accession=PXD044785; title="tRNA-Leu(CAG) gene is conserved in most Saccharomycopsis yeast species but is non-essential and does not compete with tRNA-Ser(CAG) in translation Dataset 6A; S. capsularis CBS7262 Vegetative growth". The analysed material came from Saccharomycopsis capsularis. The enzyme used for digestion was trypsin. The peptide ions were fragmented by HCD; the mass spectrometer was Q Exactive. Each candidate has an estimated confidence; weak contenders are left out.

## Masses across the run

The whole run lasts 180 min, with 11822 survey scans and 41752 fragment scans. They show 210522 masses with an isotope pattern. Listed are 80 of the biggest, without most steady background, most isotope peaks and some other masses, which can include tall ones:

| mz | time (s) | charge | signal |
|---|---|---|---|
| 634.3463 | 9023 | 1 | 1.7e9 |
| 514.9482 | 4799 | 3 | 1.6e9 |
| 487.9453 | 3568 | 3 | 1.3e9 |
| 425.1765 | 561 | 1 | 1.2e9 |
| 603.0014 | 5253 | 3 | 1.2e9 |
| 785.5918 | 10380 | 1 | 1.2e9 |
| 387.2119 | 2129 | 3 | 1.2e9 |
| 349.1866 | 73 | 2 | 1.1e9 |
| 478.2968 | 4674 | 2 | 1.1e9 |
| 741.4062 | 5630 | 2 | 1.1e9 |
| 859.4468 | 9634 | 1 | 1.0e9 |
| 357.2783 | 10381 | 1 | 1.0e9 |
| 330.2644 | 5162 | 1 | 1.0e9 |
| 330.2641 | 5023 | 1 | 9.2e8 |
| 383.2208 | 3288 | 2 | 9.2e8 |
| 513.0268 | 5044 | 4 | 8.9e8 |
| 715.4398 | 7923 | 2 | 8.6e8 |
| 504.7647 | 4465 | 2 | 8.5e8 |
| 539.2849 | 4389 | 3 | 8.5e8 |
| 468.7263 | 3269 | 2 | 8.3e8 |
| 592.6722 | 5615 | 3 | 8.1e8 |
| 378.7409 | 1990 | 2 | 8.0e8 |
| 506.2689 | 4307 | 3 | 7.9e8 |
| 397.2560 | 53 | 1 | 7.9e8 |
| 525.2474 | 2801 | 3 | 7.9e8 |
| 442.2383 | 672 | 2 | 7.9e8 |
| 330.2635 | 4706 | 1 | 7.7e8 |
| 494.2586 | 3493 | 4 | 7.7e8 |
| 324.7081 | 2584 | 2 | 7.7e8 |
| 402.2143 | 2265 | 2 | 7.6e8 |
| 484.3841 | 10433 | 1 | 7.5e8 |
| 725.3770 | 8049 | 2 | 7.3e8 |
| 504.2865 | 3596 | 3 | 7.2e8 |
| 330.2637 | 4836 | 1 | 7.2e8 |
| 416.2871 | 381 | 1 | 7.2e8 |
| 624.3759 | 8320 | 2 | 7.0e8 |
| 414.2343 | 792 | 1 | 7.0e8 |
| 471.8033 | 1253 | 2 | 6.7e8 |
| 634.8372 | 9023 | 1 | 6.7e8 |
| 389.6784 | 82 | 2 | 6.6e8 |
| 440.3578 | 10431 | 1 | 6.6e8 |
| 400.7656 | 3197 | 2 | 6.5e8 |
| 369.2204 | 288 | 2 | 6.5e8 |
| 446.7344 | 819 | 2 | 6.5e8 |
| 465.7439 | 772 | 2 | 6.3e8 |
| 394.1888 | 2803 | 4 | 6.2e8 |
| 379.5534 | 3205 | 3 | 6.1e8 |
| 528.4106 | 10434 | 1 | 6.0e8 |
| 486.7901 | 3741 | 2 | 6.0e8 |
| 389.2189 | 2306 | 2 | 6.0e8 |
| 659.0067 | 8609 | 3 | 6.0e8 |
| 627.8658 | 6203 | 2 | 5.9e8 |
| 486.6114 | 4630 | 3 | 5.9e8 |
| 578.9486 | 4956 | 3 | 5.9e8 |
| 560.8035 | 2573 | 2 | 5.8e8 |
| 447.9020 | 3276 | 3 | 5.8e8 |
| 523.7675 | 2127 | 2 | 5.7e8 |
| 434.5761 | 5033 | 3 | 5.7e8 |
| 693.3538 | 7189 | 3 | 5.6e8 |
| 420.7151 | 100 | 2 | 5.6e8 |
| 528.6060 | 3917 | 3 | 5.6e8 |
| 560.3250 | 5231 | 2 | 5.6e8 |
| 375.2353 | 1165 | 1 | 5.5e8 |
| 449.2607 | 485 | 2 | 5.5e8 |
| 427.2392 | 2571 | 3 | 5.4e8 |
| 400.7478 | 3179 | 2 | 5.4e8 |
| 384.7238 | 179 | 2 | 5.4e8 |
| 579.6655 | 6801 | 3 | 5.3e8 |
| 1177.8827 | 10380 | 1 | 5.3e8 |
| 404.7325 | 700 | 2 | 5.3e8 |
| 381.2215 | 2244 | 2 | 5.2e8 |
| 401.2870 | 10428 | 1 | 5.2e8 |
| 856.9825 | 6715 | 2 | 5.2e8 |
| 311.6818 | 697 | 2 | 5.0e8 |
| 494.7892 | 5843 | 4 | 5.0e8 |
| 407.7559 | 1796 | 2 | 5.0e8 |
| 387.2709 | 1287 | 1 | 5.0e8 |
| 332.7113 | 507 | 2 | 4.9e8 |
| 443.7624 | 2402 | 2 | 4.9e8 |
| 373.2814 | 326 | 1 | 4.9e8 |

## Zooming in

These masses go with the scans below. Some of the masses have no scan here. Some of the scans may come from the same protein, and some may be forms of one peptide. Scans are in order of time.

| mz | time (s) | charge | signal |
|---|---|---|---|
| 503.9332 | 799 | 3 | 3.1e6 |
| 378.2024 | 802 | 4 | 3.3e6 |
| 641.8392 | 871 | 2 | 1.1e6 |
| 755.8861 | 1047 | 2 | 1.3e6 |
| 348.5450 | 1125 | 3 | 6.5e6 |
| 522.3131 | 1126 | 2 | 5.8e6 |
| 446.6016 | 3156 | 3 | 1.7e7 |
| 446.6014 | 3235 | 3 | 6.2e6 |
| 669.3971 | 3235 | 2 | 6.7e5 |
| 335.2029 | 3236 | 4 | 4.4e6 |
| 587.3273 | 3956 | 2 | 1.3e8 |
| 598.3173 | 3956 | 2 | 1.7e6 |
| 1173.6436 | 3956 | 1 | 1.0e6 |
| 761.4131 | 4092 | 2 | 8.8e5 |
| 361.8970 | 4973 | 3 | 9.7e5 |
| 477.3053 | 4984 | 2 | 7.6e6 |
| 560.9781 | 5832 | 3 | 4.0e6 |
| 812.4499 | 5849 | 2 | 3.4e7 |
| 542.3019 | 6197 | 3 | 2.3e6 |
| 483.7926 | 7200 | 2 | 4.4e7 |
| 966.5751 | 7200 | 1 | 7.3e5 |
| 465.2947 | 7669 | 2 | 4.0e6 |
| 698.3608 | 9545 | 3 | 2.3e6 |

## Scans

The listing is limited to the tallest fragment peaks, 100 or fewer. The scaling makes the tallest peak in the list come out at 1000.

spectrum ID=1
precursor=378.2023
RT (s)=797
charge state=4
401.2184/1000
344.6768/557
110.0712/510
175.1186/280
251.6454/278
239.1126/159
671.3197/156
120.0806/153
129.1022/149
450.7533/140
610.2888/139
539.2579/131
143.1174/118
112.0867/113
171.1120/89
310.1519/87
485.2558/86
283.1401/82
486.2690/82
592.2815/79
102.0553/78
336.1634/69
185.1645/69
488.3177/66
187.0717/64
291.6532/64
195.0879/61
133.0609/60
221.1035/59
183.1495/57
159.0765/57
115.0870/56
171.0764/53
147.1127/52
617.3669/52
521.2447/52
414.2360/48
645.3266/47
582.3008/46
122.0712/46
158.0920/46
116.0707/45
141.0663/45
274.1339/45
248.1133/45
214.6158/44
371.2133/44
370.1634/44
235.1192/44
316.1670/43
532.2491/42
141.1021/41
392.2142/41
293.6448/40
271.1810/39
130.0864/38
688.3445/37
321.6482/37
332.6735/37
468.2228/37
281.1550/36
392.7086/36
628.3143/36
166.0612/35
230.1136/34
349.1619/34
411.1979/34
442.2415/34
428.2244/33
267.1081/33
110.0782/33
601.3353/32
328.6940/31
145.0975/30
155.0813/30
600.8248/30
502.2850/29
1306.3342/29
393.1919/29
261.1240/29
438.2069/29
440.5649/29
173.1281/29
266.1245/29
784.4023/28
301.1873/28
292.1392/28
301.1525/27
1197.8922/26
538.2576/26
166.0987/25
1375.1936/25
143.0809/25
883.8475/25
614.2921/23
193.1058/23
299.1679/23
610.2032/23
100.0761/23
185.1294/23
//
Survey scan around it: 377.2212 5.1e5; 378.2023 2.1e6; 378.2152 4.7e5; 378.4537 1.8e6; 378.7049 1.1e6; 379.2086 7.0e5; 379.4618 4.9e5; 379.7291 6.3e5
Rank 1: ATHTQAVLGENGRR
Certainty: 99%
Fragment matches:
- 102.0553: Imm-E
- 110.0712: Imm-H
- 112.0867: Imm-R-NH3
- 130.0864: y(3)^3
- 143.1174: internal AV-CO
- 145.0975: a(2)
- 155.0813: b(2)-H2O
- 158.0920: y(1)-NH3
- 159.0765: internal GE-CO
- 171.1120: internal AV
- 175.1186: y(1)
- 187.0717: internal GE
- 221.1035: internal TH-H2O
- 230.1136: internal TQ
- 239.1126: internal TH
- 251.6454: y(4)^2
- 261.1240: b(5)-H2O^2
- 283.1401: internal TQA-H2O
- 292.1392: b(3)-H2O
- 301.1525: internal TQA
- 310.1519: b(3)
- 316.1670: y(5)^2
- 336.1634: y(6)-NH3^2
- 344.6768: y(6)^2
- 371.2133: y(3)-NH3
- 392.2142: y(7)-H2O^2
- 392.7086: y(7)-NH3^2
- 393.1919: b(4)-H2O
- 401.2184: y(7)^2
- 411.1979: b(4)
- 438.2069: internal HTQA
- 442.2415: y(8)-NH3^2
- 450.7533: y(8)^2
- 468.2228: internal THTQ
- 485.2558: y(4)-NH3
- 486.2690: y(9)^2
- 502.2850: y(4)
- 521.2447: b(5)-H2O
- 539.2579: b(5)
- 582.3008: a(6)
- 592.2815: b(6)-H2O
- 600.8248: y(11)^2
- 610.2888: b(6)
- 614.2921: y(5)-NH3
- 671.3197: y(6)-NH3
- 688.3445: y(6)
- 784.4023: y(7)-NH3

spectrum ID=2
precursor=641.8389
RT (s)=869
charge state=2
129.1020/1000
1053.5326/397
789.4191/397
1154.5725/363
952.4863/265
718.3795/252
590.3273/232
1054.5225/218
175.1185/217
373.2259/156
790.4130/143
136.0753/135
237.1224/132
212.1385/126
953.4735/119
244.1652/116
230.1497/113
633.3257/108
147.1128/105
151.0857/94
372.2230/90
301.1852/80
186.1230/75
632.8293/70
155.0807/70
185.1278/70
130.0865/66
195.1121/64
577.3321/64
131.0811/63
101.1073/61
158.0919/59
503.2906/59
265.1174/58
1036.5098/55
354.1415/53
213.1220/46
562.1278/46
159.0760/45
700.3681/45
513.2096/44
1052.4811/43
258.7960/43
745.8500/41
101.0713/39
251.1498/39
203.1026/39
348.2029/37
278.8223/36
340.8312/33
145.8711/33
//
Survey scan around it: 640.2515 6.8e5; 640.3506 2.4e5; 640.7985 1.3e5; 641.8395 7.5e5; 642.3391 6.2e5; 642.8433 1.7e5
Rank 1: KTTYAQSSQIR
Certainty: 99%
Fragment matches:
- 101.0713: Imm-Q
- 101.1073: a(1)
- 136.0753: Imm-Y
- 158.0919: y(1)-NH3
- 175.1185: y(1)
- 203.1026: internal TT
- 212.1385: b(2)-H2O
- 213.1220: b(2)-NH3
- 230.1497: b(2)
- 237.1224: internal TY-CO
- 265.1174: internal TY
- 503.2906: y(4)
- 590.3273: y(5)
- 632.8293: parent-H2O^2
- 633.3257: parent-NH3^2
- 700.3681: y(6)-H2O
- 718.3795: y(6)
- 789.4191: y(7)
- 952.4863: y(8)
- 1036.5098: y(9)-NH3
- 1053.5326: y(9)
- 1154.5725: y(10)

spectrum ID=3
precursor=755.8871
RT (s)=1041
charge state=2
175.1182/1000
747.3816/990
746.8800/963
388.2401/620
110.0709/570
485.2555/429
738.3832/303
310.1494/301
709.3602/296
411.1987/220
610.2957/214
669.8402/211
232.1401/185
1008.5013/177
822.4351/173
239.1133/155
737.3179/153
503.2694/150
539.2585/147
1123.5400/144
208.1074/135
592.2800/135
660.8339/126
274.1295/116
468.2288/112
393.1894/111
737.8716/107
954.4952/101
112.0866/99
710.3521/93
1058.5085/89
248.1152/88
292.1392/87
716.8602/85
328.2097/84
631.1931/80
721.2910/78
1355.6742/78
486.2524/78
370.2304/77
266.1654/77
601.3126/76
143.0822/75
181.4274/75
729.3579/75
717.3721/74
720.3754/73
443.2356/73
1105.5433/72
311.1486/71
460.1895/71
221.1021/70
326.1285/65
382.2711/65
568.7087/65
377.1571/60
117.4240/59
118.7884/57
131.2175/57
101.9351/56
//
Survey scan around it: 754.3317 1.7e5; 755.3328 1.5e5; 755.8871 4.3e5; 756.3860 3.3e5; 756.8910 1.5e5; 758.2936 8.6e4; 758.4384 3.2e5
Compared with scan 1, this peptide measures about 0.98 Da heavier. Shared peaks include scan 1's b(3), b(4), b(5), b(6) and y(1). Shifted by that mass, divided by the ion's charge: scan 1's y(4) to 503.2694, y(11)^2 to 601.3126.
Rank 1: ATHTQAVLGEN[Deamidated]GRR
Certainty: 99%
Fragment matches:
- 110.0709: Imm-H
- 112.0866: Imm-R-NH3
- 175.1182: y(1)
- 221.1021: internal TH-H2O
- 239.1133: internal TH
- 292.1392: b(3)-H2O
- 310.1494: b(3)
- 370.2304: y(3)-H2O
- 388.2401: y(3)
- 393.1894: b(4)-H2O
- 411.1987: b(4)
- 485.2555: y(4)-H2O
- 503.2694: y(4)
- 539.2585: b(5)
- 592.2800: b(6)-H2O
- 601.3126: y(11)^2
- 610.2957: b(6)
- 660.8339: y(12)-H2O^2
- 669.8402: y(12)^2
- 709.3602: b(7)
- 720.3754: y(13)^2
- 746.8800: parent-H2O^2
- 747.3816: parent-NH3^2
- 822.4351: b(8)
- 954.4952: y(9)-H2O
- 1008.5013: b(10)
- 1105.5433: b(11)-H2O
- 1123.5400: b(11)

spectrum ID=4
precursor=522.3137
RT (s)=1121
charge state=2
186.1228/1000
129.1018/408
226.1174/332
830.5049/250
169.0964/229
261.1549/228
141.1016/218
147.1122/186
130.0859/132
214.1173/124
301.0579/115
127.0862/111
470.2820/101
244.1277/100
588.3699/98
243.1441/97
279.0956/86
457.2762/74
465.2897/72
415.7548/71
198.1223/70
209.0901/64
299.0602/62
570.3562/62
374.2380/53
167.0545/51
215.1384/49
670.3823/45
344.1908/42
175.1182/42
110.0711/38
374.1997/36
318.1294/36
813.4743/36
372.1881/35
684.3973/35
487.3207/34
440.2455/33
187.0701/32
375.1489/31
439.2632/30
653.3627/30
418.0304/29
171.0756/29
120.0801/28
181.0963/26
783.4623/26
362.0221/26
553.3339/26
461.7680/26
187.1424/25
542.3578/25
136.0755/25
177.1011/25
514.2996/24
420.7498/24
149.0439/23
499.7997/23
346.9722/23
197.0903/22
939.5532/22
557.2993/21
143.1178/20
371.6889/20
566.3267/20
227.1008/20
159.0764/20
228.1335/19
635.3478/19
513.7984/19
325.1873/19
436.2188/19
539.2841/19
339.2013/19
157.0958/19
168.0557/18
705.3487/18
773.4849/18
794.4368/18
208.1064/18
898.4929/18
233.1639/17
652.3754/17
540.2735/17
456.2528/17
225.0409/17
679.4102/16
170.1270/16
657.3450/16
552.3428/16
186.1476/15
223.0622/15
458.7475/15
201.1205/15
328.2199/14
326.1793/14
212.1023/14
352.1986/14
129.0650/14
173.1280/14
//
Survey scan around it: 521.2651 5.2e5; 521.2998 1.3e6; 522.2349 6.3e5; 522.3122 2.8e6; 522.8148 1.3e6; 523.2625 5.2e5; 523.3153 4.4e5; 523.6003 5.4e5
Rank 1: NVGK[Carbamidomethyl]TLINK
Certainty: 90%
Fragment matches:
- 129.1018: y(1)-H2O
- 130.0859: y(1)-NH3
- 147.1122: y(1)
- 157.0958: internal VG
- 186.1228: a(2)
- 187.1424: internal TL-CO
- 197.0903: b(2)-NH3
- 214.1173: b(2)
- 215.1384: internal TL
- 228.1335: internal IN
- 243.1441: a(3)
- 244.1277: y(2)-NH3
- 261.1549: y(2)
- 326.1793: internal GK[Carbamidomethyl]T-H2O
- 328.2199: internal TLI
- 344.1908: internal GK[Carbamidomethyl]T
- 374.2380: y(3)
- 415.7548: y(7)^2
- 456.2528: b(4)
- 457.2762: internal GK[Carbamidomethyl]TL
- 465.2897: y(8)^2
- 487.3207: y(4)
- 513.7984: parent-NH3^2
- 514.2996: parent-NH3^2 isotope
- 539.2841: b(5)-H2O
- 540.2735: b(5)-NH3
- 557.2993: b(5)
- 570.3562: y(5)-H2O
- 588.3699: y(5)
- 652.3754: b(6)-H2O
- 653.3627: b(6)-NH3
- 670.3823: b(6)
- 773.4849: y(6)
- 783.4623: b(7)
- 813.4743: y(7)-NH3
- 830.5049: y(7)

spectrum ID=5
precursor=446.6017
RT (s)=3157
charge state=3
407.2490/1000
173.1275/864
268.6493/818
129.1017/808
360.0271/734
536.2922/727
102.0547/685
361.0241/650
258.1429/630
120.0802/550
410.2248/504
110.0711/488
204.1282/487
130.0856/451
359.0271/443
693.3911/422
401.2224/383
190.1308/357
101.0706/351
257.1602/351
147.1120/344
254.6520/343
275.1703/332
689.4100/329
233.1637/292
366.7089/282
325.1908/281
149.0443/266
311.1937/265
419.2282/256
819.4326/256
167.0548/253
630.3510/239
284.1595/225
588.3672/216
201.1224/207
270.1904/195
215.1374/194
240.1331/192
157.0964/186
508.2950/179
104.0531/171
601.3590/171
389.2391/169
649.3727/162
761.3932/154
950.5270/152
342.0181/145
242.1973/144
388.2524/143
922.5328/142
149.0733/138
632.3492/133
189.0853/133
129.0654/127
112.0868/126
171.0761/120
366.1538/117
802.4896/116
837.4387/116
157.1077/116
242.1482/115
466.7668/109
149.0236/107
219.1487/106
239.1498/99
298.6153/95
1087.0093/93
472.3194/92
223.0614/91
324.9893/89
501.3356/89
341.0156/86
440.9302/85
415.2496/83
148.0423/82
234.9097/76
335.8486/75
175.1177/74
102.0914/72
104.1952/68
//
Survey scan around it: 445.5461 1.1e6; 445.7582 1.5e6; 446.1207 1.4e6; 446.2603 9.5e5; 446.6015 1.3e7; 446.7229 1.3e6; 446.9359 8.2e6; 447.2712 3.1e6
Rank 1: RIHELTSLIQK
Certainty: 99%
Fragment matches:
- 101.0706: Imm-Q
- 102.0547: Imm-E
- 110.0711: Imm-H
- 112.0868: Imm-R-NH3
- 129.1017: y(1)-H2O
- 130.0856: y(1)-NH3
- 147.1120: y(1)
- 171.0761: internal TS-H2O
- 173.1275: internal SL-CO
- 189.0853: internal TS
- 201.1224: internal SL
- 204.1282: b(3)^2
- 215.1374: internal LT
- 242.1482: internal IQ
- 242.1973: a(2)
- 257.1602: y(2)-H2O
- 258.1429: y(2)-NH3
- 268.6493: b(4)^2
- 270.1904: b(2)
- 275.1703: y(2)
- 325.1908: b(5)^2
- 366.7089: b(6)-H2O^2
- 388.2524: y(3)
- 389.2391: b(3)-H2O
- 407.2490: b(3)
- 410.2248: b(7)-H2O^2
- 415.2496: internal LTSL
- 419.2282: b(7)^2
- 466.7668: b(8)-H2O^2
- 501.3356: y(4)
- 508.2950: a(4)
- 536.2922: b(4)
- 588.3672: y(5)
- 632.3492: b(5)-NH3
- 649.3727: b(5)
- 689.4100: y(6)
- 802.4896: y(7)
- 819.4326: b(7)-H2O
- 950.5270: b(8)

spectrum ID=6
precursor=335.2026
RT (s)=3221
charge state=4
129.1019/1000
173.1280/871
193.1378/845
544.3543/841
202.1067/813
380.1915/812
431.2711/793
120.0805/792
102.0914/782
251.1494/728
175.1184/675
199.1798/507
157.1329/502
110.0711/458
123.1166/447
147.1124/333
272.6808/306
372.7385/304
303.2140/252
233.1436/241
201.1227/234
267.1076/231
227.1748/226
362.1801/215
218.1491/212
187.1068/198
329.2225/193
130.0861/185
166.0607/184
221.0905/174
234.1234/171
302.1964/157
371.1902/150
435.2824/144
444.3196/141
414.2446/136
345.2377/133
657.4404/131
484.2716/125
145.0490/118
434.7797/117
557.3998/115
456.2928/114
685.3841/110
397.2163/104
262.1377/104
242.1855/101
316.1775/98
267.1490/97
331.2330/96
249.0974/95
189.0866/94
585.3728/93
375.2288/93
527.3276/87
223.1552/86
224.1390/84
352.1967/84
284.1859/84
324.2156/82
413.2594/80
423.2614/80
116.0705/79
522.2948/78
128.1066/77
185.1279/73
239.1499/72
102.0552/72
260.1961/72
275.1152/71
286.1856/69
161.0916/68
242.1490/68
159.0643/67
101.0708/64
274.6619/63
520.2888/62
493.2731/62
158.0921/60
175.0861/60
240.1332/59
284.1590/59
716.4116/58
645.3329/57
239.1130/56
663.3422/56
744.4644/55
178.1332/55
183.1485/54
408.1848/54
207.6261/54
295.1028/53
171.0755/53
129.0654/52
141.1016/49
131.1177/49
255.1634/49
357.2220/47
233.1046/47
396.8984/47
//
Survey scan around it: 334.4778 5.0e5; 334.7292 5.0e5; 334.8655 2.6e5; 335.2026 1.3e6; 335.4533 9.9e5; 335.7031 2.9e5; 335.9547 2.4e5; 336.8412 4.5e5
Rank 1: IHELTSLIQKR
Certainty: 99%
Fragment matches:
- 101.0708: Imm-Q
- 102.0552: Imm-E
- 110.0711: Imm-H
- 158.0921: y(1)-NH3
- 175.1184: y(1)
- 207.6261: y(3)-NH3^2
- 223.1552: a(2)
- 251.1494: b(2)
- 272.6808: y(4)^2
- 286.1856: y(2)-NH3
- 303.2140: y(2)
- 329.2225: y(5)^2
- 352.1967: a(3)
- 362.1801: b(3)-H2O
- 372.7385: y(6)^2
- 380.1915: b(3)
- 413.2594: y(3)-H2O
- 414.2446: y(3)-NH3
- 423.2614: y(7)^2
- 431.2711: y(3)
- 493.2731: b(4)
- 527.3276: y(4)-NH3
- 544.3543: y(4)
- 657.4404: y(5)
- 663.3422: b(6)-H2O
- 744.4644: y(6)

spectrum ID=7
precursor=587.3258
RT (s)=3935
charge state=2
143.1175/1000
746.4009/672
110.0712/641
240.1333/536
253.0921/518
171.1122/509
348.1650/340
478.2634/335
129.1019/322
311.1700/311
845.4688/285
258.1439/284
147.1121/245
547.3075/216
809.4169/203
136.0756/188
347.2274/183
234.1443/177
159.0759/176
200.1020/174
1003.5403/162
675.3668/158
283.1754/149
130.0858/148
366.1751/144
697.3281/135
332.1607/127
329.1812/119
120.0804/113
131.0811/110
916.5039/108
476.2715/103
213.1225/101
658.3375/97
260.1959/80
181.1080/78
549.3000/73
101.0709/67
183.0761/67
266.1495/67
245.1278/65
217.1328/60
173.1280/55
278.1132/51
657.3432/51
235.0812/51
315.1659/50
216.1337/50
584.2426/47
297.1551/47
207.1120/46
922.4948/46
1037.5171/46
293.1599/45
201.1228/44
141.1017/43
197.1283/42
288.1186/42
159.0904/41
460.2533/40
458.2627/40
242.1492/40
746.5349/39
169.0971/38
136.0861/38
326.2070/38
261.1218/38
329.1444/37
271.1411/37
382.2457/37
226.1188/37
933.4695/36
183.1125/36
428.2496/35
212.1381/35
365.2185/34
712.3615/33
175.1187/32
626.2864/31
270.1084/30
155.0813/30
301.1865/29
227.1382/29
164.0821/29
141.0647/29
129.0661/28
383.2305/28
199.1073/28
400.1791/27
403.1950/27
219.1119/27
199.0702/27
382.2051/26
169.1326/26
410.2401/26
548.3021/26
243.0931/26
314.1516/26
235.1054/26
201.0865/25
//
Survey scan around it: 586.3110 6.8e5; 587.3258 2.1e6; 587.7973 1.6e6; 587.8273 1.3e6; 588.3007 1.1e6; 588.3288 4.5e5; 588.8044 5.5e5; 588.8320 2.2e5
Rank 1: GLSAVAQAESLK
Certainty: 99%
Fragment matches:
- 101.0709: Imm-Q
- 129.1019: y(1)-H2O
- 130.0858: y(1)-NH3
- 131.0811: internal SA-CO
- 141.0647: internal SA-H2O
- 143.1175: a(2)
- 147.1121: y(1)
- 159.0759: internal SA
- 171.1122: b(2)
- 173.1280: internal LS-CO
- 183.0761: internal AE-H2O
- 183.1125: internal LS-H2O
- 200.1020: internal AQ
- 201.0865: internal AE
- 201.1228: internal LS
- 240.1333: b(3)-H2O
- 242.1492: internal AVA
- 258.1439: b(3)
- 260.1959: y(2)
- 270.1084: internal AES-H2O
- 271.1411: internal AQA
- 288.1186: internal AES
- 301.1865: a(4)
- 311.1700: b(4)-H2O
- 329.1444: internal QAE
- 329.1812: b(4)
- 347.2274: y(3)
- 400.1791: internal AQAE
- 410.2401: b(5)-H2O
- 428.2496: b(5)
- 458.2627: y(4)-H2O
- 476.2715: y(4)
- 547.3075: y(5)
- 658.3375: y(6)-NH3
- 675.3668: y(6)
- 746.4009: y(7)
- 809.4169: b(9)-H2O
- 845.4688: y(8)
- 916.5039: y(9)
- 1003.5403: y(10)

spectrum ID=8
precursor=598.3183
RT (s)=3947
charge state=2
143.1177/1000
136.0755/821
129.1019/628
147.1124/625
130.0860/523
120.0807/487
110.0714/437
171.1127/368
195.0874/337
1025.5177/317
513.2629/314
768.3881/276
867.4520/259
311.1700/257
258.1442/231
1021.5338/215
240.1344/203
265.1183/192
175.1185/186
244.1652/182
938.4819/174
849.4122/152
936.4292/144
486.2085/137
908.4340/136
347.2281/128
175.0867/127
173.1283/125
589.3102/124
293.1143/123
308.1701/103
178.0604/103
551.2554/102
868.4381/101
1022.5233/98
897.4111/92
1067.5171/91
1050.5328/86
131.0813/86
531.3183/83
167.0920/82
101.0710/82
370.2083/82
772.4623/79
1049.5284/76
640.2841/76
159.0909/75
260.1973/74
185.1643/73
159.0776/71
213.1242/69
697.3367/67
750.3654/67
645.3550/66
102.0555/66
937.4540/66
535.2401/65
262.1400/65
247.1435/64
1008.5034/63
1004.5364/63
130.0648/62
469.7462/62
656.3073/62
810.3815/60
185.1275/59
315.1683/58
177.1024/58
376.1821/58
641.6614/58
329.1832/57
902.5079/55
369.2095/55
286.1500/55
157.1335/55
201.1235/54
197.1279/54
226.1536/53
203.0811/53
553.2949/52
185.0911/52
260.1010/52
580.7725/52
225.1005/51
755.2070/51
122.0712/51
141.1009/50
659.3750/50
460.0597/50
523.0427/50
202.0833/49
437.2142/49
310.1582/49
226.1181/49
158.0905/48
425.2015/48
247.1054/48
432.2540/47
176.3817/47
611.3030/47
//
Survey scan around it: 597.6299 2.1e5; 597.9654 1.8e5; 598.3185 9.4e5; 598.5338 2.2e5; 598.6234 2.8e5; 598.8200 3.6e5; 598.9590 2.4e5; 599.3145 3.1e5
Relative to scan 7, the neutral mass is about 21.99 Da heavier. Recurring here: scan 7's b(2), b(3), b(4), y(1), y(2) and y(3). Moved by the same mass: that scan's y(6) to 697.3367, y(7) to 768.3881, y(8) to 867.4520, y(9) to 938.4819, y(10) to 1025.5177.
Rank 1: GLSAVAQAESLK plus a sodium ion in place of a proton (+21.982 Da), site not determined
Certainty: 90%
Fragment matches:
- 101.0710: Imm-Q
- 129.1019: y(1)-H2O
- 130.0860: y(1)-NH3
- 131.0813: internal SA-CO
- 143.1177: a(2)
- 147.1124: y(1)
- 159.0776: internal SA
- 171.1127: b(2)
- 173.1283: internal LS-CO
- 201.1235: internal LS
- 240.1344: b(3)-H2O
- 258.1442: b(3)
- 260.1973: y(2)
- 311.1700: b(4)-H2O
- 329.1832: b(4)
- 347.2281: y(3)
- 370.2083: internal AVAQ
- 376.1821: y(7)-NH3^2
- 469.7462: y(9)^2
- 513.2629: y(10)^2
- 589.3102: parent-H2O^2
- 697.3367: y(6)
- 750.3654: y(7)-H2O
- 768.3881: y(7)
- 849.4122: b(9)
- 867.4520: y(8)
- 936.4292: b(10)
- 938.4819: y(9)
- 1008.5034: y(10)-NH3
- 1025.5177: y(10)
- 1049.5284: b(11)
- 1050.5328: b(11) isotope

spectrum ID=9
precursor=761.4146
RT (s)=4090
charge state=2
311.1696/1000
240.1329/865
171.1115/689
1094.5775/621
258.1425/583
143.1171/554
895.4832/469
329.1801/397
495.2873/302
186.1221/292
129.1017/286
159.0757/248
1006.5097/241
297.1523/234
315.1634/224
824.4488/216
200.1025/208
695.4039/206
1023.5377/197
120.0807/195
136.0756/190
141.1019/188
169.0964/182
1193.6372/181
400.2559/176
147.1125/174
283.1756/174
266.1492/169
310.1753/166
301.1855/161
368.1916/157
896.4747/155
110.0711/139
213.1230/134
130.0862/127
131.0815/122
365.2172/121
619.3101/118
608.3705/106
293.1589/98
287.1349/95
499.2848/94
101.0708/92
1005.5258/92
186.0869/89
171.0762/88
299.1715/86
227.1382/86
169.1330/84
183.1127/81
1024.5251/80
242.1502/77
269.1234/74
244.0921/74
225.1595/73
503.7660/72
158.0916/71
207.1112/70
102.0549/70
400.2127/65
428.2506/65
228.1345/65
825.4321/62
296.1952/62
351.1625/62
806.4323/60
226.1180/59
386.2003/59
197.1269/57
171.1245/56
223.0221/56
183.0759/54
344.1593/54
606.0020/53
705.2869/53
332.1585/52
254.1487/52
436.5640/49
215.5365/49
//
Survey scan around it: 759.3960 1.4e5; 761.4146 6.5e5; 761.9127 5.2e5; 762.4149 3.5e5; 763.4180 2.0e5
Relative to scan 7, this peptide measures about 348.18 Da heavier. Shared peaks include scan 7's b(2), b(3), b(4), b(5) and y(1). Shifted by that mass: that scan's y(2) to 608.3705 (y(4) here), y(3) to 695.4039 (y(5) here), y(4) to 824.4488 (y(6) here), y(5) to 895.4832 (y(7) here), y(6) to 1023.5377 (y(8) here).
Rank 1: GLSAVAQAESLK[Carbamidomethyl]YK
Certainty: 90%
Fragment matches:
- 101.0708: Imm-Q
- 102.0549: Imm-E
- 129.1017: y(1)-H2O
- 130.0862: y(1)-NH3
- 131.0815: internal SA-CO
- 136.0756: Imm-Y
- 143.1171: a(2)
- 147.1125: y(1)
- 159.0757: internal SA
- 171.1115: b(2)
- 200.1025: internal AQ
- 240.1329: b(3)-H2O
- 242.1502: internal AVA
- 258.1425: b(3)
- 299.1715: internal VAQ
- 301.1855: a(4)
- 310.1753: y(2)
- 311.1696: b(4)-H2O
- 329.1801: b(4)
- 400.2559: a(5)
- 428.2506: b(5)
- 495.2873: y(3)
- 499.2848: b(6)
- 503.7660: y(8)-NH3^2
- 608.3705: y(4)
- 695.4039: y(5)
- 806.4323: y(6)-H2O
- 824.4488: y(6)
- 895.4832: y(7)
- 1005.5258: y(8)-H2O
- 1006.5097: y(8)-NH3
- 1023.5377: y(8)
- 1094.5775: y(9)
- 1193.6372: y(10)

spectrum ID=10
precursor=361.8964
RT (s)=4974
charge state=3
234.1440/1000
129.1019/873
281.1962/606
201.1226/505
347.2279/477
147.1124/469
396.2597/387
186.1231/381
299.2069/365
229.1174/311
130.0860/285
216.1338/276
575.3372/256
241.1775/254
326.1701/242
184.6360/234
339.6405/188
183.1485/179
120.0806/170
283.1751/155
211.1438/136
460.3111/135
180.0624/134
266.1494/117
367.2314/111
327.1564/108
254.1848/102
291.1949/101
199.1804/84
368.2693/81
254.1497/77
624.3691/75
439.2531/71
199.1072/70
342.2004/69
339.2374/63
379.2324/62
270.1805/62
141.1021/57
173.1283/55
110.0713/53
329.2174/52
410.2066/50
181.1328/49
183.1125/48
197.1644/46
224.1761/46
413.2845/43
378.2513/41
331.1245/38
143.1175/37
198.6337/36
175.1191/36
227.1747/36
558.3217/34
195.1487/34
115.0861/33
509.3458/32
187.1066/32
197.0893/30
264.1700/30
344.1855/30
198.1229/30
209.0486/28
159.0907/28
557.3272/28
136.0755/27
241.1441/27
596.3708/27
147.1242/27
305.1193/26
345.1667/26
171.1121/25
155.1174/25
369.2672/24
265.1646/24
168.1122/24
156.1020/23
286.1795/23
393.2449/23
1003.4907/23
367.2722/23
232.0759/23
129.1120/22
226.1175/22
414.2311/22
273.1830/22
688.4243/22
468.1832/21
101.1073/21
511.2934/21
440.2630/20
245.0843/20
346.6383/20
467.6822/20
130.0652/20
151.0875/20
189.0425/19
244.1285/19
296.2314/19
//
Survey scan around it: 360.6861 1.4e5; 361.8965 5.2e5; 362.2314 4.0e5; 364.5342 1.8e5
Rank 1: GKLPVEIISK
Certainty: 99%
Fragment matches:
- 101.1073: Imm-K
- 129.1019: y(1)-H2O
- 130.0860: y(1)-NH3
- 141.1021: b(3)-H2O^2
- 147.1124: y(1)
- 168.1122: b(2)-H2O
- 173.1283: internal IS-CO
- 183.1125: internal IS-H2O
- 183.1485: internal LP-CO
- 186.1231: b(2)
- 198.6337: b(4)^2
- 199.1804: internal II-CO
- 201.1226: internal IS
- 211.1438: internal LP
- 216.1338: y(2)-H2O
- 227.1747: internal II
- 229.1174: internal VE
- 234.1440: y(2)
- 281.1962: b(3)-H2O
- 299.2069: b(3)
- 326.1701: internal PVE
- 329.2174: y(3)-H2O
- 339.2374: internal KLP
- 342.2004: internal VEI
- 347.2279: y(3)
- 378.2513: b(4)-H2O
- 379.2324: b(4)-NH3
- 393.2449: y(7)^2
- 396.2597: b(4)
- 439.2531: internal LPVE
- 460.3111: y(4)
- 596.3708: a(6)
- 624.3691: b(6)
- 688.4243: y(6)

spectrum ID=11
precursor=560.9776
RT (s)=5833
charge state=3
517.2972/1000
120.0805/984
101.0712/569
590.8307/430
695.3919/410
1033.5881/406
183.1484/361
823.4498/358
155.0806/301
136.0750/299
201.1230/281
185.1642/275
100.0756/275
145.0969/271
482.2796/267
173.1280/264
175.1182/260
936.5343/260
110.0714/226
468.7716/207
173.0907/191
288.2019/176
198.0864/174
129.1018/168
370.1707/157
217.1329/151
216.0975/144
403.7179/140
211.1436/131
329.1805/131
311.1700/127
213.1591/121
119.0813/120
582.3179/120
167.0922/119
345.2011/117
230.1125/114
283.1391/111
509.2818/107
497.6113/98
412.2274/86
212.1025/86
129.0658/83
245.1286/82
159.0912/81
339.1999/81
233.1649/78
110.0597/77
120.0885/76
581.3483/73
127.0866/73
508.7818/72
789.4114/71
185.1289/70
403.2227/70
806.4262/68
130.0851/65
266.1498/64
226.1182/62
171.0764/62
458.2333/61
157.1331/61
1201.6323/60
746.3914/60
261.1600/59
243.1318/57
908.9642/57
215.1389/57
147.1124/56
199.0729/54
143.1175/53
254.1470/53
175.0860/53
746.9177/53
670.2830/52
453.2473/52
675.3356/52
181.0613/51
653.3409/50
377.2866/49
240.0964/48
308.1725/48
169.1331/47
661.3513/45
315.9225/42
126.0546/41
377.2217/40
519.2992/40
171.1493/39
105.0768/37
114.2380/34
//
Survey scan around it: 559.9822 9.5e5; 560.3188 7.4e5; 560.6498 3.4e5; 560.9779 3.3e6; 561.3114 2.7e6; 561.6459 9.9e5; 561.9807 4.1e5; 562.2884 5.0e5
Rank 1: ATQSIFPLQNVH[Carbamidomethyl]IR
Certainty: 90%
Fragment matches:
- 101.0712: Imm-Q
- 110.0714: Imm-H
- 120.0805: Imm-F
- 145.0969: a(2)
- 155.0806: b(2)-H2O
- 173.0907: b(2)
- 173.1280: internal SI-CO
- 175.1182: y(1)
- 183.1484: internal PL-CO
- 198.0864: internal QS-H2O
- 201.1230: internal SI
- 211.1436: internal PL
- 212.1025: internal TQ-H2O
- 216.0975: internal QS
- 217.1329: internal FP-CO
- 230.1125: internal TQ
- 233.1649: internal IF-CO
- 245.1286: internal FP
- 261.1600: internal IF
- 283.1391: b(3)-H2O
- 288.2019: y(2)
- 308.1725: internal H[Carbamidomethyl]I
- 311.1700: internal QSI-H2O
- 329.1805: internal QSI
- 339.1999: internal PLQ
- 370.1707: b(4)-H2O
- 403.7179: y(6)-NH3^2
- 412.2274: y(6)^2
- 453.2473: internal PLQN
- 468.7716: y(7)^2
- 482.2796: y(3)
- 508.7818: y(8)-NH3^2
- 517.2972: y(8)^2
- 581.3483: y(4)
- 582.3179: y(9)-NH3^2
- 590.8307: y(9)^2
- 695.3919: y(5)
- 746.3914: internal PLQNVH[Carbamidomethyl]
- 806.4262: y(6)-NH3
- 823.4498: y(6)
- 936.5343: y(7)
- 1033.5881: y(8)

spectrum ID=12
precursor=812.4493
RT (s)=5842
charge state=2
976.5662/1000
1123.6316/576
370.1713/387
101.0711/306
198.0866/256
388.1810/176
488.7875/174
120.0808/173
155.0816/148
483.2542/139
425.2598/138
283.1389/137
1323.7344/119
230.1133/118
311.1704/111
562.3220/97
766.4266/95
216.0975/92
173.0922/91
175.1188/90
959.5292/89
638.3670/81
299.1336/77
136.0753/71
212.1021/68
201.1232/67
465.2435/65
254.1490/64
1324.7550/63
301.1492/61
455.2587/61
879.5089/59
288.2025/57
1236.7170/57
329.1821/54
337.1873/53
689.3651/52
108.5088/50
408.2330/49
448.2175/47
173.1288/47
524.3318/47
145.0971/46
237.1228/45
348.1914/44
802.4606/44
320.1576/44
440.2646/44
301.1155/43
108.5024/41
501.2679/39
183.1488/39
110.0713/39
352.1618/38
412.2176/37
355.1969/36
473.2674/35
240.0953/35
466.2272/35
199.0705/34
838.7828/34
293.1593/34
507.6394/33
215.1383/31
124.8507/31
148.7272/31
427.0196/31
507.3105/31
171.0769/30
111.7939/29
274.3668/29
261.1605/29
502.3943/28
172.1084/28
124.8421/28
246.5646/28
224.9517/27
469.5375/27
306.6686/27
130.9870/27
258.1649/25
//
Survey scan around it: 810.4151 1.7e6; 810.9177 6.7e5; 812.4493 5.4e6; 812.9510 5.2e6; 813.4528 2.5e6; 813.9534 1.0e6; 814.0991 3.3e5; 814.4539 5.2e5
Compared with scan 11, the neutral mass is about 57.03 Da lighter. The peaks in common include that scan's b(2), y(1) and y(2). Shifted by that mass: that scan's y(3) to 425.2598, y(4) to 524.3318, y(5) to 638.3670, y(6) to 766.4266, y(7) to 879.5089.
Rank 1: ATQSIFPLQNVHIR
Certainty: 99%
Fragment matches:
- 101.0711: Imm-Q
- 110.0713: Imm-H
- 120.0808: Imm-F
- 145.0971: a(2)
- 155.0816: b(2)-H2O
- 173.0922: b(2)
- 173.1288: internal SI-CO
- 175.1188: y(1)
- 198.0866: internal QS-H2O
- 201.1232: internal SI
- 212.1021: internal TQ-H2O
- 216.0975: internal QS
- 230.1133: internal TQ
- 261.1605: internal IF
- 283.1389: b(3)-H2O
- 288.2025: y(2)
- 301.1492: b(3)
- 311.1704: internal QSI-H2O
- 329.1821: internal QSI
- 348.1914: internal SIF
- 370.1713: b(4)-H2O
- 388.1810: b(4)
- 408.2330: y(3)-NH3
- 425.2598: y(3)
- 440.2646: y(7)^2
- 455.2587: internal LQNV
- 473.2674: a(5)
- 483.2542: b(5)-H2O
- 488.7875: y(8)^2
- 501.2679: b(5)
- 507.3105: y(4)-NH3
- 524.3318: y(4)
- 562.3220: y(9)^2
- 638.3670: y(5)
- 766.4266: y(6)
- 879.5089: y(7)
- 959.5292: y(8)-NH3
- 976.5662: y(8)
- 1123.6316: y(9)
- 1236.7170: y(10)
- 1323.7344: y(11)

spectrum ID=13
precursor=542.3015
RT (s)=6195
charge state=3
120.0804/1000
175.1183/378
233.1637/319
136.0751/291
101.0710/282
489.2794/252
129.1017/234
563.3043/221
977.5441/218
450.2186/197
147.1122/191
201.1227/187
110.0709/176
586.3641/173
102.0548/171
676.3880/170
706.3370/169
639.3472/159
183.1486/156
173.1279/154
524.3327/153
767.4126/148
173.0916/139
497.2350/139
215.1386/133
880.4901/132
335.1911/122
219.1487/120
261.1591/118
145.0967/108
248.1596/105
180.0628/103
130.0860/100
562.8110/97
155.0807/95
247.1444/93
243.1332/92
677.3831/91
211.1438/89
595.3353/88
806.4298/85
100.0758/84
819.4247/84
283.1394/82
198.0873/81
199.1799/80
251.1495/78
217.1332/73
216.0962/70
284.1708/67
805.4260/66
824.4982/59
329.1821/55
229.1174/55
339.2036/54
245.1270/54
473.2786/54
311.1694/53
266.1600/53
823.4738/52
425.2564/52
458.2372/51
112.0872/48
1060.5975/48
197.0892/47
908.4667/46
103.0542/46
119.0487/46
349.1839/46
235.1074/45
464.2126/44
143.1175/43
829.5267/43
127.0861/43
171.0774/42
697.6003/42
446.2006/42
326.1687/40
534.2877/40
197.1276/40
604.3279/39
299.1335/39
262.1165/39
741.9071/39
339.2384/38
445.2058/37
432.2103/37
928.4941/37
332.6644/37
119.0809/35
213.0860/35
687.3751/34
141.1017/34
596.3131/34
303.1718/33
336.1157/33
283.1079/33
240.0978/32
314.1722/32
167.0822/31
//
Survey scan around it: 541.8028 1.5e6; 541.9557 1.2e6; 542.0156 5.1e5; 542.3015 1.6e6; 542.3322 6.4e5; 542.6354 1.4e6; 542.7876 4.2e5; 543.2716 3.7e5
Against scan 12, this peptide measures about 1.00 Da heavier. Shared peaks include scan 12's b(2), y(1), y(3) and y(4). Moved by the same mass, divided by the ion's charge: that scan's y(6) to 767.4126, y(7) to 880.4901, y(8) to 977.5441, y(8)^2 to 489.2794, y(9)^2 to 562.8110.
Rank 1: ATQSIFPLQN[Deamidated]VHIR
Certainty: 95%
Fragment matches:
- 101.0710: Imm-Q
- 110.0709: Imm-H
- 112.0872: Imm-R-NH3
- 120.0804: Imm-F
- 145.0967: a(2)
- 155.0807: b(2)-H2O
- 173.0916: b(2)
- 175.1183: y(1)
- 283.1394: b(3)-H2O
- 311.1694: internal QSI-H2O
- 329.1821: internal QSI
- 339.2036: internal PLQ
- 425.2564: y(3)
- 489.2794: y(8)^2
- 524.3327: y(4)
- 562.8110: y(9)^2
- 639.3472: y(5)
- 767.4126: y(6)
- 880.4901: y(7)
- 977.5441: y(8)

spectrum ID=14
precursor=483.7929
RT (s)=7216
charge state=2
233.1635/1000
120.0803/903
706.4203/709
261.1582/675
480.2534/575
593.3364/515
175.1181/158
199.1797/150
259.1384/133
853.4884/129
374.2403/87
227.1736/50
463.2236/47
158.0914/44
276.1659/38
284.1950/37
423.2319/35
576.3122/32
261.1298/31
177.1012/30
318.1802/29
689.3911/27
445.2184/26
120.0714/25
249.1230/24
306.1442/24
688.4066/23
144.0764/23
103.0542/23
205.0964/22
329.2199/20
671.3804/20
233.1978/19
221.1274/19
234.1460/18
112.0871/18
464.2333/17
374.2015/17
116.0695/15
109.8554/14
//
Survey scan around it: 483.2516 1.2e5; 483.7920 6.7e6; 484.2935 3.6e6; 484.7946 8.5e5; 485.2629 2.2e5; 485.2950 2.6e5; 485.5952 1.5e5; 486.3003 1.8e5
Rank 1: LFLIGFTR
Certainty: 99%
Fragment matches:
- 112.0871: Imm-R-NH3
- 120.0803: Imm-F
- 158.0914: y(1)-NH3
- 175.1181: y(1)
- 177.1012: internal GF-CO
- 199.1797: internal LI-CO
- 205.0964: internal GF
- 221.1274: internal FT-CO
- 227.1736: internal LI
- 233.1635: a(2)
- 249.1230: internal FT
- 259.1384: y(2)-NH3
- 261.1582: b(2)
- 276.1659: y(2)
- 284.1950: internal LIG
- 306.1442: internal GFT
- 318.1802: internal IGF
- 374.2403: b(3)
- 423.2319: y(3)
- 463.2236: y(4)-NH3
- 480.2534: y(4)
- 576.3122: y(5)-NH3
- 593.3364: y(5)
- 688.4066: y(6)-H2O
- 689.3911: y(6)-NH3
- 706.4203: y(6)
- 853.4884: y(7)

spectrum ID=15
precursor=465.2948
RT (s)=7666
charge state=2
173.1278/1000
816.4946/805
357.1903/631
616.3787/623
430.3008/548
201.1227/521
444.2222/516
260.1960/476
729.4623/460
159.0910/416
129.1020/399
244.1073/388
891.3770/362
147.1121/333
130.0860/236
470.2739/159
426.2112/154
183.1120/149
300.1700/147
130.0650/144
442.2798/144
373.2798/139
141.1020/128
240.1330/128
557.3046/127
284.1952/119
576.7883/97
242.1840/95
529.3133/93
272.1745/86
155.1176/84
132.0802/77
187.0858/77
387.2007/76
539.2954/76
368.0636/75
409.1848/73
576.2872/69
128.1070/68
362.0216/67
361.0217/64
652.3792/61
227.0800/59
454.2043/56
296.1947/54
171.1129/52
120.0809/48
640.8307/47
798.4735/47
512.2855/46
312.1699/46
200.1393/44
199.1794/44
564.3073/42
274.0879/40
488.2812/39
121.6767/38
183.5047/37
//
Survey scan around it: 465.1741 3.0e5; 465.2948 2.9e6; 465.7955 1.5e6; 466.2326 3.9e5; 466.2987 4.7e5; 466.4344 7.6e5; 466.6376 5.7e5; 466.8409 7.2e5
Rank 1: ISLWGILK
Certainty: 99%
Fragment matches:
- 129.1020: y(1)-H2O
- 130.0860: y(1)-NH3
- 147.1121: y(1)
- 159.0910: Imm-W
- 171.1129: internal GI
- 173.1278: a(2)
- 183.1120: b(2)-H2O
- 201.1227: b(2)
- 242.1840: y(2)-H2O
- 244.1073: internal WG
- 260.1960: y(2)
- 272.1745: internal LW-CO
- 284.1952: internal GIL
- 296.1947: b(3)-H2O
- 300.1700: internal LW
- 357.1903: internal LWG
- 373.2798: y(3)
- 387.2007: internal SLW
- 430.3008: y(4)
- 444.2222: internal SLWG
- 470.2739: internal LWGI
- 529.3133: a(5)
- 539.2954: b(5)-H2O
- 557.3046: b(5)
- 616.3787: y(5)
- 652.3792: b(6)-H2O
- 729.4623: y(6)
- 816.4946: y(7)

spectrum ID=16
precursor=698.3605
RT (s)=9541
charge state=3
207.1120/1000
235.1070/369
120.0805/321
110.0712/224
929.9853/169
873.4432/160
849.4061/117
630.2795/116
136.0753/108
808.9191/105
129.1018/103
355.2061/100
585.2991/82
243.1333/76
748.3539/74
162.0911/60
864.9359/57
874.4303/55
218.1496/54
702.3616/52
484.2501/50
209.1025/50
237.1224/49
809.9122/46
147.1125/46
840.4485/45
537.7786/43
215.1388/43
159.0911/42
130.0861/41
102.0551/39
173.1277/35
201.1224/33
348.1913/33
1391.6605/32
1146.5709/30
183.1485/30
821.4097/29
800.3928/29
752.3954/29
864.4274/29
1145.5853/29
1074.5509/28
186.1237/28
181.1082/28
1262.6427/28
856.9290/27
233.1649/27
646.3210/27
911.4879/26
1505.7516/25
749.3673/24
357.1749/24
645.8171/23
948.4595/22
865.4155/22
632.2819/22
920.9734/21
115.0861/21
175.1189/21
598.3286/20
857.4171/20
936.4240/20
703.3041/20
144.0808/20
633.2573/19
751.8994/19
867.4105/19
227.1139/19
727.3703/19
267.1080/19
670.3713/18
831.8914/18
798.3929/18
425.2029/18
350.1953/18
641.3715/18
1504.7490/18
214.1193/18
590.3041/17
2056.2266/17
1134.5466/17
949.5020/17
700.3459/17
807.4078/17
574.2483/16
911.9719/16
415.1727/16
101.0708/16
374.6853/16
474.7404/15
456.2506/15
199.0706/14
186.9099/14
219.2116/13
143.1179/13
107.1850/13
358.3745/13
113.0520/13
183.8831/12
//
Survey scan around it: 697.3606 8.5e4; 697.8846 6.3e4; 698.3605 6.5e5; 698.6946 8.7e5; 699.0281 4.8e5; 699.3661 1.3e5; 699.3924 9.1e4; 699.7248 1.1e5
Rank 1: SFLENVIRDAVTYTEHAK
Certainty: 99%
Fragment matches:
- 102.0551: Imm-E
- 110.0712: Imm-H
- 120.0805: Imm-F
- 129.1018: y(1)-H2O
- 130.0861: y(1)-NH3
- 136.0753: Imm-Y
- 147.1125: y(1)
- 181.1082: internal HA-CO
- 186.1237: internal NV-CO
- 201.1224: y(2)-NH3
- 207.1120: a(2)
- 209.1025: internal HA
- 214.1193: internal NV
- 215.1388: internal LE-CO
- 218.1496: y(2)
- 235.1070: b(2)
- 243.1333: internal LE
- 267.1080: internal EH
- 348.1913: b(3)
- 355.2061: y(3)
- 357.1749: internal LEN
- 374.6853: y(6)^2
- 425.2029: y(7)^2
- 474.7404: y(8)^2
- 484.2501: y(4)
- 537.7786: b(9)^2
- 574.2483: b(5)-NH3
- 585.2991: y(5)
- 645.8171: y(11)^2
- 646.3210: y(11)^2 isotope
- 702.3616: y(12)^2
- 748.3539: y(6)
- 751.8994: y(13)^2
- 752.3954: y(13)^2 isotope
- 808.9191: y(14)^2
- 849.4061: y(7)
- 864.4274: y(15)-H2O^2
- 864.9359: y(15)-NH3^2
- 873.4432: y(15)^2
- 920.9734: y(16)-H2O^2
- 929.9853: y(16)^2
- 1074.5509: b(9)
- 1134.5466: y(10)
- 1145.5853: b(10)

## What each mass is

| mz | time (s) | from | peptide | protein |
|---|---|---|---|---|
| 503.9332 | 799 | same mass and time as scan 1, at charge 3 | ATHTQAVLGENGRR | Small ribosomal subunit protein uS3 (A0AAV5QRY9) |
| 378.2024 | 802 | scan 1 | ATHTQAVLGENGRR | Small ribosomal subunit protein uS3 (A0AAV5QRY9) |
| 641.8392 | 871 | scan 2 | KTTYAQSSQIR | RPS1 |
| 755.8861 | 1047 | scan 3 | ATHTQAVLGEN[Deamidated]GRR | Small ribosomal subunit protein uS3 (A0AAV5QRY9) |
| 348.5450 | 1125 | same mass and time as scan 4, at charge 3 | NVGK[Carbamidomethyl]TLINK | RPS1 |
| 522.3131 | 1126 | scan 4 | NVGK[Carbamidomethyl]TLINK | RPS1 |
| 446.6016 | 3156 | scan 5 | RIHELTSLIQK | Small ribosomal subunit protein uS3 (A0AAV5QRY9) |
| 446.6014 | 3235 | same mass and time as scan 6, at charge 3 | IHELTSLIQKR | Small ribosomal subunit protein uS3 (A0AAV5QRY9) |
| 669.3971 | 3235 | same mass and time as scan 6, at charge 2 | IHELTSLIQKR | Small ribosomal subunit protein uS3 (A0AAV5QRY9) |
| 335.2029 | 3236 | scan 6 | IHELTSLIQKR | Small ribosomal subunit protein uS3 (A0AAV5QRY9) |
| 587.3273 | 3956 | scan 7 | GLSAVAQAESLK | Small ribosomal subunit protein uS3 (A0AAV5QRY9) |
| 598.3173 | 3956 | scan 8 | GLSAVAQAESLK plus a sodium ion in place of a proton (+21.982 Da), site not determined | Small ribosomal subunit protein uS3 (A0AAV5QRY9) |
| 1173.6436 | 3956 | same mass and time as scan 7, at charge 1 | GLSAVAQAESLK | Small ribosomal subunit protein uS3 (A0AAV5QRY9) |
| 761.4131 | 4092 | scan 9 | GLSAVAQAESLK[Carbamidomethyl]YK | Small ribosomal subunit protein uS3 (A0AAV5QRY9) |
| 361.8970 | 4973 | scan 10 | GKLPVEIISK | Oxysterol-binding protein related protein (A0AAV5QTU9) |
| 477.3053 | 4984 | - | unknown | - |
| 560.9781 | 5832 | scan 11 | ATQSIFPLQNVH[Carbamidomethyl]IR | RPS1 |
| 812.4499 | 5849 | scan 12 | ATQSIFPLQNVHIR | RPS1 |
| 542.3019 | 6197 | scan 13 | ATQSIFPLQN[Deamidated]VHIR | RPS1 |
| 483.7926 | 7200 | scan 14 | LFLIGFTR | RPS1 |
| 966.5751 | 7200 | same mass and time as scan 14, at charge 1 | LFLIGFTR | RPS1 |
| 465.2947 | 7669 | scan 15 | ISLWGILK | Oxysterol-binding protein related protein (A0AAV5QTU9) |
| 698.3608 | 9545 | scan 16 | SFLENVIRDAVTYTEHAK | Histone H4 (A0AAV5QDU9) |

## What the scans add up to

- Scans 1, 3, 5, 6, 7, 8 and 9: 5 peptides of Small ribosomal subunit protein uS3 (DASC09_042380, A0AAV5QRY9, Saccharomycopsis crataegensis). These scans cover residues 52-76 and 95-108 of its 242 residues.
- Scans 2, 4, 11, 12, 13 and 14: 4 peptides of Small ribosomal subunit protein eS1 (RPS1, A0AAV5QIK4, Saccharomycopsis crataegensis). These scans cover residues 42-50, 137-144, 152-162 and 200-213 of its 255 residues.
- Scans 10 and 15: 2 peptides of Oxysterol-binding protein related protein (DASC09_052910, A0AAV5QTU9, Saccharomycopsis crataegensis). These scans cover residues 231-240 and 915-922 of its 1298 residues.